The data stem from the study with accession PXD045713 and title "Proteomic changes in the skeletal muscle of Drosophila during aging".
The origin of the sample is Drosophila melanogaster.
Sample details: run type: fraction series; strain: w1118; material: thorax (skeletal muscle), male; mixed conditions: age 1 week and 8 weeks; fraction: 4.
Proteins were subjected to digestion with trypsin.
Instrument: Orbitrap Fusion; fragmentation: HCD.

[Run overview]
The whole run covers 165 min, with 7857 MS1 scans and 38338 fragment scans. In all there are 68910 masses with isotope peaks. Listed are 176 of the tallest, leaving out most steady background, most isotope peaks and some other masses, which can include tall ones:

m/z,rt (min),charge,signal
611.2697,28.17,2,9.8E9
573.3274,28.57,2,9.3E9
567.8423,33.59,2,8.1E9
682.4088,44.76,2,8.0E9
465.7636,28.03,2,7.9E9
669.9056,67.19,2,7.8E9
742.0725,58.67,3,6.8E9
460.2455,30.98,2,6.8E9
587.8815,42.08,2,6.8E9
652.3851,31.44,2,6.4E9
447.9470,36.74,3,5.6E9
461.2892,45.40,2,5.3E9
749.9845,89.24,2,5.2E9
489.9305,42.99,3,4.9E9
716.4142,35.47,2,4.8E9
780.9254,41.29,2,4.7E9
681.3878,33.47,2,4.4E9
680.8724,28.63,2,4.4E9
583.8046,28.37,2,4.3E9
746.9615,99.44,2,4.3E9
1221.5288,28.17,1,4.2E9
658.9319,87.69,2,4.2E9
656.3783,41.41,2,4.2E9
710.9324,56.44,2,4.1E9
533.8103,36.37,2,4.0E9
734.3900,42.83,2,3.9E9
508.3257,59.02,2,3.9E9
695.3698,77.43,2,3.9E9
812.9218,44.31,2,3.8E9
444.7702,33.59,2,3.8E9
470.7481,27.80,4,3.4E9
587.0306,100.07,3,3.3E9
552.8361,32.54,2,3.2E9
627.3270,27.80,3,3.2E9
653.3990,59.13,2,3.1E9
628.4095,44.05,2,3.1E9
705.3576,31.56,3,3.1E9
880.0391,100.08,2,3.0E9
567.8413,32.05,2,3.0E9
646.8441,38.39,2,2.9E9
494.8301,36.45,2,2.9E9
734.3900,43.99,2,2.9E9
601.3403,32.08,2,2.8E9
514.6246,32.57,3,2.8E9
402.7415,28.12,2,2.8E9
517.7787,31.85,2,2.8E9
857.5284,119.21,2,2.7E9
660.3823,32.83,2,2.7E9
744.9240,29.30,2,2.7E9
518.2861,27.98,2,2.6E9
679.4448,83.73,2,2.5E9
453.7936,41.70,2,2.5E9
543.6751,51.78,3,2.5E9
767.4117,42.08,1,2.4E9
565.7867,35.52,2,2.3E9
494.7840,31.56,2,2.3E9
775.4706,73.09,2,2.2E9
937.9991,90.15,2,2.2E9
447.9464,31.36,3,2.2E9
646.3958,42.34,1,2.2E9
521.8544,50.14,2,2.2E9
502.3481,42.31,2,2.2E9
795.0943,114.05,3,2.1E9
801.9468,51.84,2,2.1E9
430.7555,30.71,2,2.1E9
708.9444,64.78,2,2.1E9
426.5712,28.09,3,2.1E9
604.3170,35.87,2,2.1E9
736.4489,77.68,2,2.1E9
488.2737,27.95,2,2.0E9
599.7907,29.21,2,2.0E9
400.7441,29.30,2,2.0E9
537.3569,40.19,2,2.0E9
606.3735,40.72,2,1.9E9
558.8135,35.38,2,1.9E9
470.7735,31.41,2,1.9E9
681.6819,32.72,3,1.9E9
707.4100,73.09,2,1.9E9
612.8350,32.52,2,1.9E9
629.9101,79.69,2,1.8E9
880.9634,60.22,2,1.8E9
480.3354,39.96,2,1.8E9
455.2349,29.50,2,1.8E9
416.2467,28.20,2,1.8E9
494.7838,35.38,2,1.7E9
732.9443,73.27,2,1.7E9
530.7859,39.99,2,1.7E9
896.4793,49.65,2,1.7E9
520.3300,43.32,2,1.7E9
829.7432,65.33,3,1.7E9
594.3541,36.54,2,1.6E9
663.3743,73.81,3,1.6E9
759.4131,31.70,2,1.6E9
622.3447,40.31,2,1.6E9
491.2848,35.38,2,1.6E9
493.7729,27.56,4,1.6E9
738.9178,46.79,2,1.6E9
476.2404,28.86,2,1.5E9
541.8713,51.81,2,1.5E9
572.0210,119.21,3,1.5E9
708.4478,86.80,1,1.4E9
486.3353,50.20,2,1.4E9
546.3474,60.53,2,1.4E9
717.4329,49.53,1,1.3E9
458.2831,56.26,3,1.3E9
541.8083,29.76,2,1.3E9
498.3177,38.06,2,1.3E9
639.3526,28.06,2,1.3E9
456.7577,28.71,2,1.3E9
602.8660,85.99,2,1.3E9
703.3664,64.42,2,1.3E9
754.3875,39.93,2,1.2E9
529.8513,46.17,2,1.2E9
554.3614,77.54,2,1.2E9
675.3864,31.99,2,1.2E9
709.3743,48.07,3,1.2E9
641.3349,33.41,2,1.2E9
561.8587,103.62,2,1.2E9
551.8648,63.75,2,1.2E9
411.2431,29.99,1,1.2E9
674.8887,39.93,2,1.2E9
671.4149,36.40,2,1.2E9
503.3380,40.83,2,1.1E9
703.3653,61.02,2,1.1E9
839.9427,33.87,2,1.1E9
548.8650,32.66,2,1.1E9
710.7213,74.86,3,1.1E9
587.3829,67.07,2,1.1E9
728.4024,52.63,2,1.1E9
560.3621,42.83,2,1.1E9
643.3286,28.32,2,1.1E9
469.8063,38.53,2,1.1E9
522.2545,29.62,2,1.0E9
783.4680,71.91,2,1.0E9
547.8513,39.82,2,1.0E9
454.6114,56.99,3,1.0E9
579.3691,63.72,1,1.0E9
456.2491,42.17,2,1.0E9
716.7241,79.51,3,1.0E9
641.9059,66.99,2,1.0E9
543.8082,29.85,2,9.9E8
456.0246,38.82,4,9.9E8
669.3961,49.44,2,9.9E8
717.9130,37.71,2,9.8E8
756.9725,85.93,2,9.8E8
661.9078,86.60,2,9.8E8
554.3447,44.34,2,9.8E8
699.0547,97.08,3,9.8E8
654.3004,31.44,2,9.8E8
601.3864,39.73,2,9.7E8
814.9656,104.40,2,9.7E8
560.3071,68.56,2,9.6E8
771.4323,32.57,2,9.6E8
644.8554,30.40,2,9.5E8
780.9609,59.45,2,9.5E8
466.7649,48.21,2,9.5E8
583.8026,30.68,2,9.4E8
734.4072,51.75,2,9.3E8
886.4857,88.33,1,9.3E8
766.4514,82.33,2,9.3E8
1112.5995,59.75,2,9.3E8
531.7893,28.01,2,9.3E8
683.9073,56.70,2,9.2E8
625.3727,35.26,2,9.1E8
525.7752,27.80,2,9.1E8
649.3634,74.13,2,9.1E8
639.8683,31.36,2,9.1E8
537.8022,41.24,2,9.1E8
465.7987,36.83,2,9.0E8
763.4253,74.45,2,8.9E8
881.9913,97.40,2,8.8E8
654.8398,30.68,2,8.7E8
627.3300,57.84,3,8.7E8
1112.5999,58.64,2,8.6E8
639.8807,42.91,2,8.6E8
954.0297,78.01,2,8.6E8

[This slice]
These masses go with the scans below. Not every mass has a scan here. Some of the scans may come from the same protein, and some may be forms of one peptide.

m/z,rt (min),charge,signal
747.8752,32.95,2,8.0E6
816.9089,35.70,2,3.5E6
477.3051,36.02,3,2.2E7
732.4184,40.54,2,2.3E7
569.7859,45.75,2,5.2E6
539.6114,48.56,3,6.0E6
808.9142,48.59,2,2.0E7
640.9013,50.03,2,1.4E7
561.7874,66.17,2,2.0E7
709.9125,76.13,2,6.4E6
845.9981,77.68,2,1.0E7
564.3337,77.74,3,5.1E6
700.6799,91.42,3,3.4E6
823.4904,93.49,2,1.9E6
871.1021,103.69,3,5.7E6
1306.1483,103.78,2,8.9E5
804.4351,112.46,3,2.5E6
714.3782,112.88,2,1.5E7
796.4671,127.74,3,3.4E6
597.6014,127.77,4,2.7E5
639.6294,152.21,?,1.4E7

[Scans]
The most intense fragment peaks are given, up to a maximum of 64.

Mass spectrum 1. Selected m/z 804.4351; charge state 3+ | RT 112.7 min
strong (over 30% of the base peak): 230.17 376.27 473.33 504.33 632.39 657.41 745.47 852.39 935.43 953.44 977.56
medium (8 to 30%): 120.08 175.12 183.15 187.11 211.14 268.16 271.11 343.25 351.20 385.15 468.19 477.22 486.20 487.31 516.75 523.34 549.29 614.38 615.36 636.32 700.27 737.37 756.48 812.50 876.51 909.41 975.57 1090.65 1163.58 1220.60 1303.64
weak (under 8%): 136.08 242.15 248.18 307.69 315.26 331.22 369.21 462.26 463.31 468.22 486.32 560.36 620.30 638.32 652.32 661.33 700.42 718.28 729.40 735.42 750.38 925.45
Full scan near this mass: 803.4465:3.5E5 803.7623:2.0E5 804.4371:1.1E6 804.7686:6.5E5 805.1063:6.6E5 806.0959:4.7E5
Identified fragments: {"376.27": "y1", "504.33": "y2", "632.39": "y3", "745.47": "y4", "876.51": "y5", "977.56": "y6", "1090.65": "y7", "331.22": "b1", "462.26": "b2", "549.29": "b3", "636.32": "b4", "737.37": "b5", "852.39": "b6", "953.44": "b7", "1163.58": "b9", "1220.60": "b10", "486.32": "y2-H2O", "487.31": "y2-NH3", "614.38": "y3-H2O", "615.36": "y3-NH3", "935.43": "b7-H2O", "1303.64": "b11-H2O", "925.45": "a7", "183.15": "internal-PL-CO", "211.14": "internal-PL", "242.15": "internal-LQ", "268.16": "internal-PLG", "369.21": "internal-TPLG", "230.17": "intact tag"}
Putative peptide: (tmt)-TMSSTDTPLGTLTMLQQK(tmt)
How sure: 0.99

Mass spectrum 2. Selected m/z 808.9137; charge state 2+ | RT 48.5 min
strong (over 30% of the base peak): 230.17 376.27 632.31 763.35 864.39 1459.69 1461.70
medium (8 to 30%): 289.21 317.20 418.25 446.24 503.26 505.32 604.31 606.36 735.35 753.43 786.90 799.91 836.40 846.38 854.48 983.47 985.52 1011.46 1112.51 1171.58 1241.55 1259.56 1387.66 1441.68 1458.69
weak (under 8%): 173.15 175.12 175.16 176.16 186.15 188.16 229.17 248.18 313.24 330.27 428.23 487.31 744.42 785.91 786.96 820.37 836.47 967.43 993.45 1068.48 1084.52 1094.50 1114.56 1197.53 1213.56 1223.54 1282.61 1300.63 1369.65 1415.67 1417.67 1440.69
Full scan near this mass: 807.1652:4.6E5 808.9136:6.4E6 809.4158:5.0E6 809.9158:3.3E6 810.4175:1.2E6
Identified fragments: {"376.27": "y1", "505.32": "y2", "606.36": "y3", "753.43": "y4", "854.48": "y5", "985.52": "y6", "1114.56": "y7", "1171.58": "y8", "1300.63": "y9", "317.20": "b1", "446.24": "b2", "503.26": "b3", "632.31": "b4", "763.35": "b5", "864.39": "b6", "1011.46": "b7", "1112.51": "b8", "1241.55": "b9", "487.31": "y2-H2O", "836.47": "y5-H2O", "1282.61": "y9-H2O", "428.23": "b2-H2O", "846.38": "b6-H2O", "993.45": "b7-H2O", "1094.50": "b8-H2O", "1223.54": "b9-H2O", "289.21": "a1", "418.25": "a2", "604.31": "a4", "735.35": "a5", "836.40": "a6", "983.47": "a7", "1084.52": "a8", "1213.56": "a9", "799.91": "prec-H2O++", "230.17": "intact tag"}
Putative peptide: (tmt)-SEGEMTFTEK(tmt)
How sure: 0.99

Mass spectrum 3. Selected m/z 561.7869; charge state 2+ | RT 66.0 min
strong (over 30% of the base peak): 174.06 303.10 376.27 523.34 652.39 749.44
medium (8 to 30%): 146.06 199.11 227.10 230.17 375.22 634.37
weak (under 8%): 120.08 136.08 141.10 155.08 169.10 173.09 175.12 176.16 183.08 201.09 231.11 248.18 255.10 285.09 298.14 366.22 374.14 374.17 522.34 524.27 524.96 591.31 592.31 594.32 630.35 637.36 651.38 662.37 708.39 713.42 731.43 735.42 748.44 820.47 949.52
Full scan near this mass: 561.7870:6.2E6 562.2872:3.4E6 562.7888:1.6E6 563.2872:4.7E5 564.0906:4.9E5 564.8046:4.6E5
Identified fragments: {"376.27": "y1", "523.34": "y2", "652.39": "y3", "749.44": "y4", "375.22": "y4++", "820.47": "y5", "949.52": "y6", "174.06": "b1", "303.10": "b2", "374.14": "b3", "634.37": "y3-H2O", "731.43": "y4-H2O", "366.22": "y4-H2O++", "285.09": "b2-H2O", "146.06": "a1", "141.10": "internal-AP-CO", "169.10": "internal-AP", "173.09": "internal-EA-CO", "183.08": "internal-EA-H2O", "199.11": "internal-PE-CO", "201.09": "internal-EA", "227.10": "internal-PE", "298.14": "internal-EAP", "374.17": "internal-PEF", "120.08": "F immonium", "230.17": "intact tag"}
Putative peptide: (ac)-MEAPEFK(tmt)
How sure: 0.99

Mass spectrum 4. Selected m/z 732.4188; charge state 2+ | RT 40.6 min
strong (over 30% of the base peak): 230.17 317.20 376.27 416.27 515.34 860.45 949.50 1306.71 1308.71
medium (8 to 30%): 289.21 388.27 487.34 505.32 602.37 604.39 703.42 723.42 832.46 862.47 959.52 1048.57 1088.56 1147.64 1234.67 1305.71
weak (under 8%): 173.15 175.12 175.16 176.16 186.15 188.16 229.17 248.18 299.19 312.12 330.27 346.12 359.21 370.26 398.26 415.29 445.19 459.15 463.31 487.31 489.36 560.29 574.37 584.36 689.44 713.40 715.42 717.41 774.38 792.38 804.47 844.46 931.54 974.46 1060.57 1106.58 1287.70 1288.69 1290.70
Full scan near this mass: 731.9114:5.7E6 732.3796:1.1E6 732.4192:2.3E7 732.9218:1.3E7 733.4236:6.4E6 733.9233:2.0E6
Identified fragments: {"376.27": "y1", "505.32": "y2", "604.39": "y3", "862.47": "y5", "949.50": "y6", "1048.57": "y7", "1147.64": "y8", "317.20": "b1", "416.27": "b2", "515.34": "b3", "602.37": "b4", "860.45": "b6", "959.52": "b7", "1088.56": "b8", "487.31": "y2-H2O", "715.42": "y4-H2O", "844.46": "y5-H2O", "398.26": "b2-H2O", "584.36": "b4-H2O", "713.40": "b5-H2O", "289.21": "a1", "388.27": "a2", "487.34": "a3", "574.37": "a4", "832.46": "a6", "1060.57": "a8", "723.42": "prec-H2O++", "346.12": "internal-SEE", "445.19": "internal-VSEE", "230.17": "intact tag"}
Putative peptide: (tmt)-SVVSEEVEK(tmt)
How sure: 0.99

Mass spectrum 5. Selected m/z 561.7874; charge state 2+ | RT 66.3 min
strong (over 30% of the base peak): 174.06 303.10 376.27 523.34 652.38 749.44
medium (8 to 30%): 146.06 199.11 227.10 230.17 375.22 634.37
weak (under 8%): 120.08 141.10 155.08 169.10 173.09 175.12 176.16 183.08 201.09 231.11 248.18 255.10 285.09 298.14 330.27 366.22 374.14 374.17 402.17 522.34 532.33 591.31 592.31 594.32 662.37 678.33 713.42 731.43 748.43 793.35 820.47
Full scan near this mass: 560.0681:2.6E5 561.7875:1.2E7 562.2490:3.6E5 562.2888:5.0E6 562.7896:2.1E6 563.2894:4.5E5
Same precursor as scan 3 and at about the same time. Shared peaks include scan 3's b2, b3, y1, y2, y3, y4, y4++ and y5.
Identified fragments: {"376.27": "y1", "523.34": "y2", "652.38": "y3", "749.44": "y4", "375.22": "y4++", "820.47": "y5", "174.06": "b1", "303.10": "b2", "374.14": "b3", "634.37": "y3-H2O", "731.43": "y4-H2O", "366.22": "y4-H2O++", "285.09": "b2-H2O", "146.06": "a1", "141.10": "internal-AP-CO", "169.10": "internal-AP", "173.09": "internal-EA-CO", "183.08": "internal-EA-H2O", "199.11": "internal-PE-CO", "201.09": "internal-EA", "227.10": "internal-PE", "298.14": "internal-EAP", "374.17": "internal-PEF", "120.08": "F immonium", "230.17": "intact tag"}
Putative peptide: (ac)-MEAPEFK(tmt)
How sure: 0.99

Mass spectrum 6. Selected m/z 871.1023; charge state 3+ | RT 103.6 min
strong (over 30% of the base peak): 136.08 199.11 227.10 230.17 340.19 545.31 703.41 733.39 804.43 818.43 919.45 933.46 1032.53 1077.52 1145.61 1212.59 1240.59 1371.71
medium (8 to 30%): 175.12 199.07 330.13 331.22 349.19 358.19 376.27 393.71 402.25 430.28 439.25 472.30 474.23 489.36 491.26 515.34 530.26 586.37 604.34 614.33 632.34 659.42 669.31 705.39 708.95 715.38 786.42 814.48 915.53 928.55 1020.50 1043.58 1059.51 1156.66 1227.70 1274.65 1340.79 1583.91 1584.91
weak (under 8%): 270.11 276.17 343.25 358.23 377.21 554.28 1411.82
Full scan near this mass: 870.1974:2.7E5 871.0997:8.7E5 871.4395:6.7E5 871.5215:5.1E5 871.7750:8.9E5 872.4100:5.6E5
Identified fragments: {"175.12": "y1", "276.17": "y2", "377.21": "y3", "491.26": "y4", "604.34": "y5", "703.41": "y6", "818.43": "y7", "933.46": "y8", "1032.53": "y9", "1145.61": "y10", "1274.65": "y11", "1371.71": "y12", "331.22": "b1", "430.28": "b2", "545.31": "b3", "632.34": "b4", "733.39": "b5", "804.43": "b6", "919.45": "b7", "1020.50": "b8", "1077.52": "b9", "1240.59": "b10", "474.23": "y4-NH3", "614.33": "b4-H2O", "715.38": "b5-H2O", "786.42": "b6-H2O", "1059.51": "b9-H2O", "705.39": "a5", "1212.59": "a10", "199.11": "internal-PE-CO", "227.10": "internal-PE", "330.13": "internal-VDD", "340.19": "internal-PEI", "439.25": "internal-PEIV", "554.28": "internal-PEIVD", "669.31": "internal-PEIVDD", "136.08": "Y immonium", "230.17": "intact tag"}
Putative peptide: (tmt)-TVDSTADTGYPEIVDDVINTTR
How sure: 0.99

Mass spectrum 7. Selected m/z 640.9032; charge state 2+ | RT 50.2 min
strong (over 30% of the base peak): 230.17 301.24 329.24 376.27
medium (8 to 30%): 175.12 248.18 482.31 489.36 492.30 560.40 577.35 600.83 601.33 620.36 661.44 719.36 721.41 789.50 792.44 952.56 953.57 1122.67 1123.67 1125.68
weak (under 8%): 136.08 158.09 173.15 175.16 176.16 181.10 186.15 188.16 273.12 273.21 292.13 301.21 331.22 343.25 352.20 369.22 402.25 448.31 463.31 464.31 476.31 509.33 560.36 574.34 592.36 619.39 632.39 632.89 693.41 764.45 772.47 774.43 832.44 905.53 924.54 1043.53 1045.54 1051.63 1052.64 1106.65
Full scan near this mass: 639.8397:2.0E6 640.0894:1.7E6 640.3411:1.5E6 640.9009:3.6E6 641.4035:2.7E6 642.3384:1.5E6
Identified fragments: {"376.27": "y1", "489.36": "y2", "560.40": "y3", "661.44": "y4", "789.50": "y5", "952.56": "y6", "329.24": "b1", "492.30": "b2", "620.36": "b3", "721.41": "b4", "792.44": "b5", "905.53": "b6", "772.47": "y5-NH3", "774.43": "b5-H2O", "301.24": "a1", "464.31": "a2", "592.36": "a3", "693.41": "a4", "764.45": "a5", "632.39": "prec-NH3++", "292.13": "internal-YQ", "136.08": "Y immonium", "230.17": "intact tag", "632.89": "prec-NH3++ M+1", "953.57": "y6 M+1"}
Putative peptide: (tmt)-VYQTALK(tmt)
How sure: 0.99

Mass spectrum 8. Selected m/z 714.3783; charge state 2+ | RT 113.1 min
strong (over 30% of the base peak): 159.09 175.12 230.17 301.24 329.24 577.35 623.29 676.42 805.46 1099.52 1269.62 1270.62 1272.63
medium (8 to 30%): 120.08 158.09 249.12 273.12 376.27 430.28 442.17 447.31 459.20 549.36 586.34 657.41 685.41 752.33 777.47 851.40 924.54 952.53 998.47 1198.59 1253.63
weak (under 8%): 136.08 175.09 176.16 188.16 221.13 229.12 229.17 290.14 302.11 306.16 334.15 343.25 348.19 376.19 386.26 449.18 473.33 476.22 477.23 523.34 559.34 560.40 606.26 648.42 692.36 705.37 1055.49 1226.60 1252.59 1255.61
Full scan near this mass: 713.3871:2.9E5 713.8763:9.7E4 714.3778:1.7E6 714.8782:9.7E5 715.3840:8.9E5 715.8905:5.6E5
Identified fragments: {"175.12": "y1", "290.14": "y2", "476.22": "y3", "623.29": "y4", "752.33": "y5", "851.40": "y6", "998.47": "y7", "1099.52": "y8", "329.24": "b1", "430.28": "b2", "577.35": "b3", "676.42": "b4", "805.46": "b5", "952.53": "b6", "1253.63": "b8", "158.09": "y1-NH3", "273.12": "y2-NH3", "459.20": "y3-NH3", "606.26": "y4-NH3", "559.34": "b3-H2O", "301.24": "a1", "549.36": "a3", "648.42": "a4", "777.47": "a5", "924.54": "a6", "705.37": "prec-H2O++", "221.13": "internal-TF-CO", "229.12": "internal-VE", "249.12": "internal-TF", "302.11": "internal-WD", "306.16": "internal-FW-CO", "334.15": "internal-FW", "348.19": "internal-TFV", "376.19": "internal-FVE", "449.18": "internal-FWD", "477.23": "internal-TFVE", "120.08": "F immonium", "159.09": "W immonium", "230.17": "intact tag"}
Putative peptide: (tmt)-VTFVEFWDR
How sure: 0.99

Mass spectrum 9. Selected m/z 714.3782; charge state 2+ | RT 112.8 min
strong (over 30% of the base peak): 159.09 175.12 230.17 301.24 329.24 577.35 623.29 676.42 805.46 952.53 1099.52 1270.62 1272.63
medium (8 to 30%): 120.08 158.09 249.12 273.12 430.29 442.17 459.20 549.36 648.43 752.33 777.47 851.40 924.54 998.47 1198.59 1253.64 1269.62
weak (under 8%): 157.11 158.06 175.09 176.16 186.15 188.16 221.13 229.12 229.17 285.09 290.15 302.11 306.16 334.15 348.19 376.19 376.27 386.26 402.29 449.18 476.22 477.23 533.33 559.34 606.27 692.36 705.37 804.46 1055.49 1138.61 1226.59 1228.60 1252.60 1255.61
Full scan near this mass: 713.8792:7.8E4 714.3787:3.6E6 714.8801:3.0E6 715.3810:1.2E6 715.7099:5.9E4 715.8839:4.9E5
Same precursor as scan 8 and at about the same time. Shared peaks include that scan's y1, y2, y3, y4, y5, y6, y7 and y8.
Identified fragments: {"175.12": "y1", "290.15": "y2", "476.22": "y3", "623.29": "y4", "752.33": "y5", "851.40": "y6", "998.47": "y7", "1099.52": "y8", "329.24": "b1", "430.29": "b2", "577.35": "b3", "676.42": "b4", "805.46": "b5", "952.53": "b6", "1138.61": "b7", "1253.64": "b8", "157.11": "y1-H2O", "158.09": "y1-NH3", "273.12": "y2-NH3", "459.20": "y3-NH3", "606.27": "y4-NH3", "559.34": "b3-H2O", "301.24": "a1", "402.29": "a2", "549.36": "a3", "648.43": "a4", "777.47": "a5", "924.54": "a6", "705.37": "prec-H2O++", "221.13": "internal-TF-CO", "229.12": "internal-VE", "249.12": "internal-TF", "302.11": "internal-WD", "306.16": "internal-FW-CO", "334.15": "internal-FW", "348.19": "internal-TFV", "376.19": "internal-FVE", "449.18": "internal-FWD", "477.23": "internal-TFVE", "120.08": "F immonium", "159.09": "W immonium", "230.17": "intact tag"}
Putative peptide: (tmt)-VTFVEFWDR
How sure: 0.99

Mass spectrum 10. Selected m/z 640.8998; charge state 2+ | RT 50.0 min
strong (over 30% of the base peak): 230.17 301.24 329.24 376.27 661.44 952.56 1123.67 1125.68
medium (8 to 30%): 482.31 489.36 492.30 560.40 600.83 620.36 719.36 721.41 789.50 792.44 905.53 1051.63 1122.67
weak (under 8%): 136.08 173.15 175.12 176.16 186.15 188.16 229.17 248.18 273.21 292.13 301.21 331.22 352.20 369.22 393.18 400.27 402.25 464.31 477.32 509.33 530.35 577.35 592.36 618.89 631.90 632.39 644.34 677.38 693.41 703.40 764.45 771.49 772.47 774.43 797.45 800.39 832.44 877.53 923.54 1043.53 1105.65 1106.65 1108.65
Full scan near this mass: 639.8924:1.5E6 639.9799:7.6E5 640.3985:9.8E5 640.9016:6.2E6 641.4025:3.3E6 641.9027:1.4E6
Same precursor as scan 7 and at about the same time. Recurring here: scan 7's b5, b6, y1, y2, y3, y4, y5 and y6.
Identified fragments: {"376.27": "y1", "489.36": "y2", "560.40": "y3", "661.44": "y4", "789.50": "y5", "952.56": "y6", "329.24": "b1", "492.30": "b2", "620.36": "b3", "721.41": "b4", "792.44": "b5", "905.53": "b6", "771.49": "y5-H2O", "772.47": "y5-NH3", "703.40": "b4-H2O", "774.43": "b5-H2O", "301.24": "a1", "464.31": "a2", "592.36": "a3", "693.41": "a4", "764.45": "a5", "877.53": "a6", "631.90": "prec-H2O++", "632.39": "prec-NH3++", "292.13": "internal-YQ", "393.18": "internal-YQT", "136.08": "Y immonium", "230.17": "intact tag"}
Putative peptide: (tmt)-VYQTALK(tmt)
How sure: 0.99

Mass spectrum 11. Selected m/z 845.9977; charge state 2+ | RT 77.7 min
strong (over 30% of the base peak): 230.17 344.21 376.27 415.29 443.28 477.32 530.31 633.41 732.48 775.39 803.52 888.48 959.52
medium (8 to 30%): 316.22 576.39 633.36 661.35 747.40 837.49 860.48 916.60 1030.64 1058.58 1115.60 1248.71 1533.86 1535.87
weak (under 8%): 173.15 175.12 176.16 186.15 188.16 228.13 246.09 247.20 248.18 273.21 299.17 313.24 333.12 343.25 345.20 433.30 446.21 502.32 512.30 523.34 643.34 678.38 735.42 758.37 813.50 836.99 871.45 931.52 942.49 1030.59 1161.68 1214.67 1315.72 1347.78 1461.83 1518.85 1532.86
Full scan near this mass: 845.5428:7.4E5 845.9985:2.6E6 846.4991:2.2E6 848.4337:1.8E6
Identified fragments: {"376.27": "y1", "477.32": "y2", "576.39": "y3", "633.41": "y4", "732.48": "y5", "803.52": "y6", "916.60": "y7", "1030.64": "y8", "1161.68": "y9", "1248.71": "y10", "1347.78": "y11", "344.21": "b1", "443.28": "b2", "530.31": "b3", "661.35": "b4", "775.39": "b5", "888.48": "b6", "959.52": "b7", "1058.58": "b8", "1115.60": "b9", "1214.67": "b10", "1315.72": "b11", "512.30": "b3-H2O", "643.34": "b4-H2O", "758.37": "b5-NH3", "871.45": "b6-NH3", "942.49": "b7-NH3", "316.22": "a1", "415.29": "a2", "502.32": "a3", "633.36": "a4", "747.40": "a5", "860.48": "a6", "931.52": "a7", "1030.59": "a8", "836.99": "prec-H2O++", "837.49": "prec-NH3++", "228.13": "internal-NI", "246.09": "internal-MN", "299.17": "internal-NIA", "333.12": "internal-SMN", "446.21": "internal-SMNI", "230.17": "intact tag"}
Putative peptide: (tmt)-NVSMNIAVGVTK(tmt)
How sure: 0.99

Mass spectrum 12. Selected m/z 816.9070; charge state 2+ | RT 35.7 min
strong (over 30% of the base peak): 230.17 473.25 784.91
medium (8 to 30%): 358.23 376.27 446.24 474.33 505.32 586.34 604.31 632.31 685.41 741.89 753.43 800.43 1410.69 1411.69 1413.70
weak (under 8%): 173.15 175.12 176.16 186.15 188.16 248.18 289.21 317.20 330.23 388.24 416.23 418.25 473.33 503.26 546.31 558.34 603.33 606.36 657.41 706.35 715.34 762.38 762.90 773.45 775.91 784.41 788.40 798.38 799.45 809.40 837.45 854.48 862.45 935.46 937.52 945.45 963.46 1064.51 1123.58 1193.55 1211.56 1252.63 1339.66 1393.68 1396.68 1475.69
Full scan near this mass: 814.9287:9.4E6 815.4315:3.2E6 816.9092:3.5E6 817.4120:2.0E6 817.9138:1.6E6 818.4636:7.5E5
Compared with scan 2, this peptide measures about 15.99 Da heavier. The peaks in common include scan 2's b2, b3, b4, y1, y2, y3, y4 and y5.
Identified fragments: {"376.27": "y1", "505.32": "y2", "606.36": "y3", "753.43": "y4", "854.48": "y5", "317.20": "b1", "446.24": "b2", "503.26": "b3", "632.31": "b4", "837.45": "y5-NH3", "937.52": "y6-CH4SO", "1123.58": "y8-CH4SO", "1252.63": "y9-CH4SO", "715.34": "b5-CH4SO", "963.46": "b7-CH4SO", "1064.51": "b8-CH4SO", "1193.55": "b9-CH4SO", "289.21": "a1", "418.25": "a2", "604.31": "a4", "784.91": "prec-CH4SO++", "230.17": "intact tag"}
Putative peptide: (tmt)-SEGEM(ox)TFTEK(tmt)
How sure: 0.90

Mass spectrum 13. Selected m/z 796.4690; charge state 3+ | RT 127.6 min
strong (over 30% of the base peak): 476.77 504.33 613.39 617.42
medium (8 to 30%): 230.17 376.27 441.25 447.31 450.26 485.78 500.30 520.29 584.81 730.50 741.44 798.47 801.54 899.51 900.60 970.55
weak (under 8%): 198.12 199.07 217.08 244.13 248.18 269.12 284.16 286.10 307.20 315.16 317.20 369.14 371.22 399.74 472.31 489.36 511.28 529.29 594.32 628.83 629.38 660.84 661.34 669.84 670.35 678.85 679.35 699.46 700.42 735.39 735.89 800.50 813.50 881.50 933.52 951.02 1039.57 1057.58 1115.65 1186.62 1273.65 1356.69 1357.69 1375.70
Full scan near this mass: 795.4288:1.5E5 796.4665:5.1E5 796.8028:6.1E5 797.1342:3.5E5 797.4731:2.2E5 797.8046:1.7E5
Identified fragments: {"376.27": "y1", "447.31": "y2", "504.33": "y3", "617.42": "y4", "730.50": "y5", "801.54": "y6", "900.60": "y7", "500.30": "b4", "613.39": "b5", "741.44": "b6", "798.47": "b7", "899.51": "b8", "970.55": "b9", "1057.58": "b10", "1186.62": "b11", "1273.65": "b12", "700.42": "y12-H2O++", "881.50": "b8-H2O", "1039.57": "b10-H2O", "1356.69": "b13-H2O", "472.31": "a4", "199.07": "internal-SE-H2O", "217.08": "internal-SE", "230.17": "intact tag", "1357.69": "b13-H2O M+1"}
Putative peptide: (tmt)-GGGVIQGTASESTLVALLGAK(tmt)
How sure: 0.99

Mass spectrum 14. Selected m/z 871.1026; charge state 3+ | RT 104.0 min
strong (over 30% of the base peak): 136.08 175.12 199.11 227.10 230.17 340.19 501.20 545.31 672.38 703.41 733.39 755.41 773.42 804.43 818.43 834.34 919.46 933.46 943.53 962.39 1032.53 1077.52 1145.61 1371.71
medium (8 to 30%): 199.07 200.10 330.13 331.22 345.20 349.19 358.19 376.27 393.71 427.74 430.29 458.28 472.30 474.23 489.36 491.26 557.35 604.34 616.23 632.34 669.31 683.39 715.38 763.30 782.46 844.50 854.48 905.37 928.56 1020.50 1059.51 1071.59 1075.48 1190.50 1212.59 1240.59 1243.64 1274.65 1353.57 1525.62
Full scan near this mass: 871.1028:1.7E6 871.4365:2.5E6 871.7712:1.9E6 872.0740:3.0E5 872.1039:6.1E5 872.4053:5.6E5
Same precursor as scan 6 and at about the same time. Recurring here: that scan's y5, y6, y7, y8, y9, y10, y11 and y12.
Identified fragments: {"175.12": "y1", "491.26": "y4", "604.34": "y5", "703.41": "y6", "818.43": "y7", "933.46": "y8", "1032.53": "y9", "1145.61": "y10", "1274.65": "y11", "1371.71": "y12", "331.22": "b1", "430.29": "b2", "545.31": "b3", "632.34": "b4", "733.39": "b5", "804.43": "b6", "919.46": "b7", "1020.50": "b8", "1077.52": "b9", "1240.59": "b10", "474.23": "y4-NH3", "715.38": "b5-H2O", "1059.51": "b9-H2O", "1212.59": "a10", "199.11": "internal-PE-CO", "227.10": "internal-PE", "330.13": "internal-VDD", "340.19": "internal-PEI", "669.31": "internal-PEIVDD", "136.08": "Y immonium", "230.17": "intact tag"}
Putative peptide: (tmt)-TVDSTADTGYPEIVDDVINTTR
How sure: 0.99
Probable co-eluting peptide: (tmt)-DLVDTVAQGDYDIGAAFDGDGDR (3+, m/z 872.07): b2 458.28, b3 557.35, b4 672.38, b5 773.42, b7 943.53, b8 1071.59, b10 1243.64

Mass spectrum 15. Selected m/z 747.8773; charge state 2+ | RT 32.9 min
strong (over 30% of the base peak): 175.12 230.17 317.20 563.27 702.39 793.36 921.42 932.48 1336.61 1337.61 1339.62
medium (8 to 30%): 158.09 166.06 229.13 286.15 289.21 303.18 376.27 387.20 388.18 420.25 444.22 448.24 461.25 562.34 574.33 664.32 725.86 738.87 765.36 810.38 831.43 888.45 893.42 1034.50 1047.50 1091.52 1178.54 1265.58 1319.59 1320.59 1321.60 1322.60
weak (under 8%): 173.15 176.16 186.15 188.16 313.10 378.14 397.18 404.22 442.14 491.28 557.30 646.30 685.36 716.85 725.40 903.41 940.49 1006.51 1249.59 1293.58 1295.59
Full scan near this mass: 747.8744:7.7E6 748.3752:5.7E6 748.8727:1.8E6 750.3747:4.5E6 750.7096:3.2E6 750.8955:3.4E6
Identified fragments: {"175.12": "y1", "303.18": "y3", "404.22": "y4", "461.25": "y5", "574.33": "y6", "702.39": "y7", "831.43": "y8", "932.48": "y9", "1047.50": "y10", "1178.54": "y11", "317.20": "b1", "448.24": "b2", "563.27": "b3", "664.32": "b4", "793.36": "b5", "921.42": "b6", "1034.50": "b7", "1091.52": "b8", "1249.59": "b10", "158.09": "y1-NH3", "229.13": "y2-NH3", "286.15": "y3-NH3", "387.20": "y4-NH3", "444.22": "y5-NH3", "557.30": "y6-NH3", "685.36": "y7-NH3", "646.30": "b4-H2O", "903.41": "b6-H2O", "289.21": "a1", "420.25": "a2", "765.36": "a5", "893.42": "a6", "1006.51": "a7", "738.87": "prec-H2O++", "230.17": "intact tag"}
Putative peptide: (tmt)-SMDTEQLGTGAR
How sure: 0.90

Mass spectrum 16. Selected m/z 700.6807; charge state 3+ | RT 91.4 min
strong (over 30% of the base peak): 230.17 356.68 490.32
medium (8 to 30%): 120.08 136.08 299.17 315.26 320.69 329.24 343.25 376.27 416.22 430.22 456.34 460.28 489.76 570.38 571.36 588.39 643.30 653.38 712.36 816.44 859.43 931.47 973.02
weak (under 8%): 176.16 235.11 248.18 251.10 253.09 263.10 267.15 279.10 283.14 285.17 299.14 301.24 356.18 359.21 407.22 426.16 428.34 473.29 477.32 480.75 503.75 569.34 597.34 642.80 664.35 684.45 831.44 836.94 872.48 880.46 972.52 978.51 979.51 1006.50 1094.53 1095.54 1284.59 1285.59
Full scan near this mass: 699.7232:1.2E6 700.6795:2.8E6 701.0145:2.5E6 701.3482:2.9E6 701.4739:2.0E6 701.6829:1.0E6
Identified fragments: {"376.27": "y1", "490.32": "y2", "653.38": "y3", "816.44": "y4", "931.47": "y5", "1094.53": "y6", "329.24": "b1", "460.28": "b2", "597.34": "b3", "299.17": "b3++", "712.36": "b4", "356.68": "b4++", "859.43": "b5", "430.22": "b5++", "1006.50": "b6", "503.75": "b6++", "1284.59": "b8", "642.80": "b8++", "473.29": "y2-NH3", "301.24": "a1", "569.34": "a3", "831.44": "a5", "978.51": "a6", "235.11": "internal-DF-CO", "251.10": "internal-YD-CO", "253.09": "internal-HD", "263.10": "internal-DF", "279.10": "internal-YD", "426.16": "internal-FYD", "120.08": "F immonium", "136.08": "Y immonium", "230.17": "intact tag", "643.30": "b8++ M+1", "979.51": "a6 M+1", "1095.54": "y6 M+1", "1285.59": "b8 M+1"}
Putative peptide: (tmt)-VMHDFFYDYYNK(tmt)
How sure: 0.99

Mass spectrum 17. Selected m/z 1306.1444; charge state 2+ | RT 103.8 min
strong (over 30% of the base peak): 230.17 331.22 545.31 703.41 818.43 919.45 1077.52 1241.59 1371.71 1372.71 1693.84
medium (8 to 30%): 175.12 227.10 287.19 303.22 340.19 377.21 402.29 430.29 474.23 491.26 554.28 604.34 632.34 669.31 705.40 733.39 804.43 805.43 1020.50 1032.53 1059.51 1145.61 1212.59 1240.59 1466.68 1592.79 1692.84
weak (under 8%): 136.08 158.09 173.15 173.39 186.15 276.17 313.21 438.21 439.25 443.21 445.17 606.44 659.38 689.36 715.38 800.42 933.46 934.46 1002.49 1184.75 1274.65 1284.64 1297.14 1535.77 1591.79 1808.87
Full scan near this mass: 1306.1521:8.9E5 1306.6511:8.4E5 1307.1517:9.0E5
The same neutral mass as scan 6, in a different charge state and at about the same time. Recurring here: scan 6's y5, y6, y7, y8, y9, y10, y11 and y12.
Identified fragments: {"175.12": "y1", "276.17": "y2", "377.21": "y3", "491.26": "y4", "604.34": "y5", "703.41": "y6", "818.43": "y7", "933.46": "y8", "1032.53": "y9", "1145.61": "y10", "1274.65": "y11", "1371.71": "y12", "1591.79": "y14", "1692.84": "y15", "331.22": "b1", "430.29": "b2", "545.31": "b3", "632.34": "b4", "733.39": "b5", "804.43": "b6", "919.45": "b7", "1020.50": "b8", "1077.52": "b9", "1240.59": "b10", "1466.68": "b12", "158.09": "y1-NH3", "474.23": "y4-NH3", "800.42": "y7-H2O", "715.38": "b5-H2O", "1002.49": "b8-H2O", "1059.51": "b9-H2O", "303.22": "a1", "402.29": "a2", "705.40": "a5", "1212.59": "a10", "1297.14": "prec-H2O++", "227.10": "internal-PE", "340.19": "internal-PEI", "439.25": "internal-PEIV", "443.21": "internal-IVDD", "554.28": "internal-PEIVD", "669.31": "internal-PEIVDD", "136.08": "Y immonium", "230.17": "intact tag", "805.43": "b6 M+1", "934.46": "y8 M+1", "1241.59": "b10 M+1", "1372.71": "y12 M+1"}
Putative peptide: (tmt)-TVDSTADTGYPEIVDDVINTTR
How sure: 0.99

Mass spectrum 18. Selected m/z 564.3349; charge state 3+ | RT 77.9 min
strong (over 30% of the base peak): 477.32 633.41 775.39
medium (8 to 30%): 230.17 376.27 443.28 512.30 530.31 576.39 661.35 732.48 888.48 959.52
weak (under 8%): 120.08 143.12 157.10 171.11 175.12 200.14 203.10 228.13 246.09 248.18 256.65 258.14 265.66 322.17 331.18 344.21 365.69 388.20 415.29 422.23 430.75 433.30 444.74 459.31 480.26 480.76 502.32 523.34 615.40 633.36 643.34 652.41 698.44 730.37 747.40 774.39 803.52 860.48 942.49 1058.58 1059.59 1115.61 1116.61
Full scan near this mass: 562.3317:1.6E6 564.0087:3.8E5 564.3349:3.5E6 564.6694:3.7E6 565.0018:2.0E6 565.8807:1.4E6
Same neutral mass as scan 11, at another charge and at about the same time. The peaks in common include scan 11's b8, b9, y1, y2, y3, y4, y5 and y6.
Identified fragments: {"376.27": "y1", "477.32": "y2", "576.39": "y3", "633.41": "y4", "732.48": "y5", "803.52": "y6", "344.21": "b1", "443.28": "b2", "530.31": "b3", "661.35": "b4", "775.39": "b5", "888.48": "b6", "959.52": "b7", "1058.58": "b8", "1115.61": "b9", "459.31": "y2-H2O", "615.40": "y4-H2O", "512.30": "b3-H2O", "643.34": "b4-H2O", "942.49": "b7-NH3", "415.29": "a2", "502.32": "a3", "633.36": "a4", "747.40": "a5", "860.48": "a6", "143.12": "internal-AV-CO", "157.10": "internal-VG", "171.11": "internal-AV", "200.14": "internal-NI-CO", "228.13": "internal-NI", "246.09": "internal-MN", "258.14": "internal-GVT", "230.17": "intact tag", "1059.59": "b8 M+1", "1116.61": "b9 M+1"}
Putative peptide: (tmt)-NVSMNIAVGVTK(tmt)
How sure: 0.99

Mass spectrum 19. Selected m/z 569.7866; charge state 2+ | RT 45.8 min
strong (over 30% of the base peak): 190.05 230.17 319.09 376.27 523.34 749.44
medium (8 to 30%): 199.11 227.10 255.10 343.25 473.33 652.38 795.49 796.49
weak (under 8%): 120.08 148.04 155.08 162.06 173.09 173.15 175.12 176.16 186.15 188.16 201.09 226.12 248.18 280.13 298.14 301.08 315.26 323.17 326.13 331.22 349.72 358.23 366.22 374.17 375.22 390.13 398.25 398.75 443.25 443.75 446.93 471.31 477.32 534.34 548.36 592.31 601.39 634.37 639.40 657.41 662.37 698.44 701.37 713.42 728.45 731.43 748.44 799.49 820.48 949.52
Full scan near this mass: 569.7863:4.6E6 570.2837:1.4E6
Against scan 5, the neutral mass is about 16.00 Da heavier. Recurring here: scan 5's y1, y2, y3, y4, y4++ and y5. Shifted by that mass: scan 5's b1 to 190.05, b2 to 319.09, b3 to 390.13.
Identified fragments: {"376.27": "y1", "523.34": "y2", "652.38": "y3", "749.44": "y4", "375.22": "y4++", "820.48": "y5", "949.52": "y6", "190.05": "b1", "319.09": "b2", "390.13": "b3", "634.37": "y3-H2O", "731.43": "y4-H2O", "366.22": "y4-H2O++", "255.10": "b2-CH4SO", "301.08": "b2-H2O", "326.13": "b3-CH4SO", "162.06": "a1", "173.09": "internal-EA-CO", "199.11": "internal-PE-CO", "201.09": "internal-EA", "227.10": "internal-PE", "280.13": "internal-EAP-H2O", "298.14": "internal-EAP", "374.17": "internal-PEF", "120.08": "F immonium", "230.17": "intact tag"}
Putative peptide: (ac)-M(ox)EAPEFK(tmt)
How sure: 0.99
Probable co-eluting peptide: (tmt)-QLVSAATGTTATK(tmt) (3+, m/z 569.67): b2 471.31, y2 477.32, y3 548.36, b4 657.41, b5 728.45, b6 799.49

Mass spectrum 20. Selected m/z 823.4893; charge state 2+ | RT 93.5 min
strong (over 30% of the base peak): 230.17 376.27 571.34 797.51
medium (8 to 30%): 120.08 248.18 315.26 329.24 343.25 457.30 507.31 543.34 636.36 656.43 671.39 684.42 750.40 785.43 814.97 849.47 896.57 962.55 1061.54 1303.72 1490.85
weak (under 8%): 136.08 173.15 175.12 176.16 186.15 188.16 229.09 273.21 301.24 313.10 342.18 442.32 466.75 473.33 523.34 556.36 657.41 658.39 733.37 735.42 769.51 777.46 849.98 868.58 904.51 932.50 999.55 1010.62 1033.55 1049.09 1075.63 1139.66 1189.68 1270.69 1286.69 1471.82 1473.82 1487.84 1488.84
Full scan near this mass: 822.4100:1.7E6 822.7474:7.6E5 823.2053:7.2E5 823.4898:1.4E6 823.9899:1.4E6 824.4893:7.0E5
Identified fragments: {"376.27": "y1", "507.31": "y2", "636.36": "y3", "750.40": "y4", "849.47": "y5", "962.55": "y6", "1075.63": "y7", "1189.68": "y8", "1303.72": "y9", "343.25": "b1", "457.30": "b2", "571.34": "b3", "684.42": "b4", "797.51": "b5", "896.57": "b6", "1010.62": "b7", "1139.66": "b8", "1270.69": "b9", "733.37": "y4-NH3", "1286.69": "y9-NH3", "315.26": "a1", "543.34": "a3", "656.43": "a4", "769.51": "a5", "868.58": "a6", "814.97": "prec-NH3++", "229.09": "internal-NN", "342.18": "internal-NNI", "230.17": "intact tag"}
Putative peptide: (tmt)-INNILVNEMK(tmt)
How sure: 0.99

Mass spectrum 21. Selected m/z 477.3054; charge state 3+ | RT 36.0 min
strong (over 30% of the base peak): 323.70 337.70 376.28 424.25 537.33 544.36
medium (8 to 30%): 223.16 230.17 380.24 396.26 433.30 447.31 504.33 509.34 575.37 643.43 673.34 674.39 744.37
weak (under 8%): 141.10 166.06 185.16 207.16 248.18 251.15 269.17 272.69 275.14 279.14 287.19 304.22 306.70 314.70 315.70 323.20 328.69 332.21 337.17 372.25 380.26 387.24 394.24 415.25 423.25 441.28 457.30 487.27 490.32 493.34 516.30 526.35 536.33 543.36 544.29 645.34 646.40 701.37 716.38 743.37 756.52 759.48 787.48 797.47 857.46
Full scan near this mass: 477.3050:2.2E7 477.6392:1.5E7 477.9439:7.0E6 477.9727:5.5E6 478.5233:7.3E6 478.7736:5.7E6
Identified fragments: {"376.28": "y1", "447.31": "y2", "544.36": "y3", "272.69": "y3++", "643.43": "y4", "756.52": "y5", "287.19": "b1", "424.25": "b2", "537.33": "b3", "269.17": "b3++", "674.39": "b4", "337.70": "b4++", "787.48": "b5", "394.24": "b5++", "526.35": "y3-H2O", "328.69": "b4-H2O++", "396.26": "a2", "509.34": "a3", "646.40": "a4", "759.48": "a5", "223.16": "internal-HI-CO", "251.15": "internal-HI", "230.17": "intact tag"}
Putative peptide: (tmt)-GHIHLVPAK(tmt)
How sure: 0.99
Probable co-eluting peptide: (tmt)-GQEEALAAGK(tmt) (3+, m/z 477.94): b2 415.25, y2 433.30, y3 504.33, b3 544.29, y4 575.37, b4 673.34, b5 744.37, b6 857.46

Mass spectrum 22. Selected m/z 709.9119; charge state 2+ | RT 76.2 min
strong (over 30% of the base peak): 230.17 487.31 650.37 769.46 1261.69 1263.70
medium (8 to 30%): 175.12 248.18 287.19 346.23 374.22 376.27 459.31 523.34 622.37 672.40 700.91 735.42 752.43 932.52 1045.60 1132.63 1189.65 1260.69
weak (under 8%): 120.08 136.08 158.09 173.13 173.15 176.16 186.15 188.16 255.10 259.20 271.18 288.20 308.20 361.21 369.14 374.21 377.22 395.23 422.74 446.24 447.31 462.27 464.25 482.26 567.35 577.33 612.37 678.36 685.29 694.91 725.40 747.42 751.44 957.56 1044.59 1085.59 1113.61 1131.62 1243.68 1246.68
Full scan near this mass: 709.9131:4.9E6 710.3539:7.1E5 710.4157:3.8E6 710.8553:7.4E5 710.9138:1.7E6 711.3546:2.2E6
Identified fragments: {"175.12": "y1", "288.20": "y2", "462.27": "y4", "672.40": "y6", "769.46": "y7", "932.52": "y8", "1045.60": "y9", "1132.63": "y10", "287.19": "b1", "374.22": "b2", "487.31": "b3", "650.37": "b4", "747.42": "b5", "957.56": "b7", "1044.59": "b8", "1131.62": "b9", "158.09": "y1-NH3", "271.18": "y2-NH3", "751.44": "y7-H2O", "752.43": "y7-NH3", "1113.61": "b9-H2O", "259.20": "a1", "346.23": "a2", "459.31": "a3", "622.37": "a4", "700.91": "prec-H2O++", "308.20": "internal-PPL", "395.23": "internal-PPLS", "482.26": "internal-PPLSS", "136.08": "Y immonium", "230.17": "intact tag"}
Putative peptide: (tmt)-GSLYPPLSSIR
How sure: 0.99

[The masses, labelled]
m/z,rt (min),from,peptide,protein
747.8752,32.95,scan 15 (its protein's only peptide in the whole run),(tmt)-SMDTEQLGTGAR,"Uncharacterized protein, isoform B (A0A0B4LET0) (rests on one peptide)"
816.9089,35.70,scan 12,(tmt)-SEGEM(ox)TFTEK(tmt),Sdb
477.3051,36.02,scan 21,(tmt)-GHIHLVPAK(tmt),Ddc
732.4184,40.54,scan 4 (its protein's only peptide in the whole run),(tmt)-SVVSEEVEK(tmt),CG13096 (rests on one peptide)
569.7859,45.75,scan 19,(ac)-M(ox)EAPEFK(tmt),Ddc
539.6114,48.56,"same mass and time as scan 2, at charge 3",(tmt)-SEGEMTFTEK(tmt),Sdb
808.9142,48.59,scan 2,(tmt)-SEGEMTFTEK(tmt),Sdb
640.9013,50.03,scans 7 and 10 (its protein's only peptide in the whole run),(tmt)-VYQTALK(tmt),ste24a (rests on one peptide)
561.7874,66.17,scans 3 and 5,(ac)-MEAPEFK(tmt),Ddc
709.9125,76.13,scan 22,(tmt)-GSLYPPLSSIR,Men-b
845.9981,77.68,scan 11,(tmt)-NVSMNIAVGVTK(tmt),Men-b
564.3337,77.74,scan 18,(tmt)-NVSMNIAVGVTK(tmt),Men-b
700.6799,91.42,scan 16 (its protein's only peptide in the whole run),(tmt)-VMHDFFYDYYNK(tmt),Cyp6a2 (rests on one peptide)
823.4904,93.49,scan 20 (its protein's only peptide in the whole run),(tmt)-INNILVNEMK(tmt),IKKbeta (rests on one peptide)
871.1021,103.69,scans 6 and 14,(tmt)-TVDSTADTGYPEIVDDVINTTR,Sdb
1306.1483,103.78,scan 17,(tmt)-TVDSTADTGYPEIVDDVINTTR,Sdb
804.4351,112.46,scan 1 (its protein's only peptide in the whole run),(tmt)-TMSSTDTPLGTLTMLQQK(tmt),LD23187p (Q95TU2) (rests on one peptide)
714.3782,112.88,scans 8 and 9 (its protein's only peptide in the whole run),(tmt)-VTFVEFWDR,Tsp42Ea (rests on one peptide)
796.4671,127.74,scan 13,(tmt)-GGGVIQGTASESTLVALLGAK(tmt),Ddc
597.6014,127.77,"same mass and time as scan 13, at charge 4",(tmt)-GGGVIQGTASESTLVALLGAK(tmt),Ddc
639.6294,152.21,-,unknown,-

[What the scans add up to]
- Scans 2, 6, 12, 14 and 17: 2 peptides of SAXO downstream of blistered (Sdb, A1Z9M5). These scans cover residues 434-455 and 3270-3279 of its 4012 residues.
- Scans 3, 5, 13, 19 and 21: 3 peptides of Aromatic-L-amino-acid decarboxylase (Ddc, P05031). These scans cover residues 36-42, 175-195 and 463-471 of its 510 residues.
- Scans 11, 18 and 22: 2 peptides of Malic enzyme (Men-b, E1JIZ4). These scans cover residues 536-558 of its 624 residues.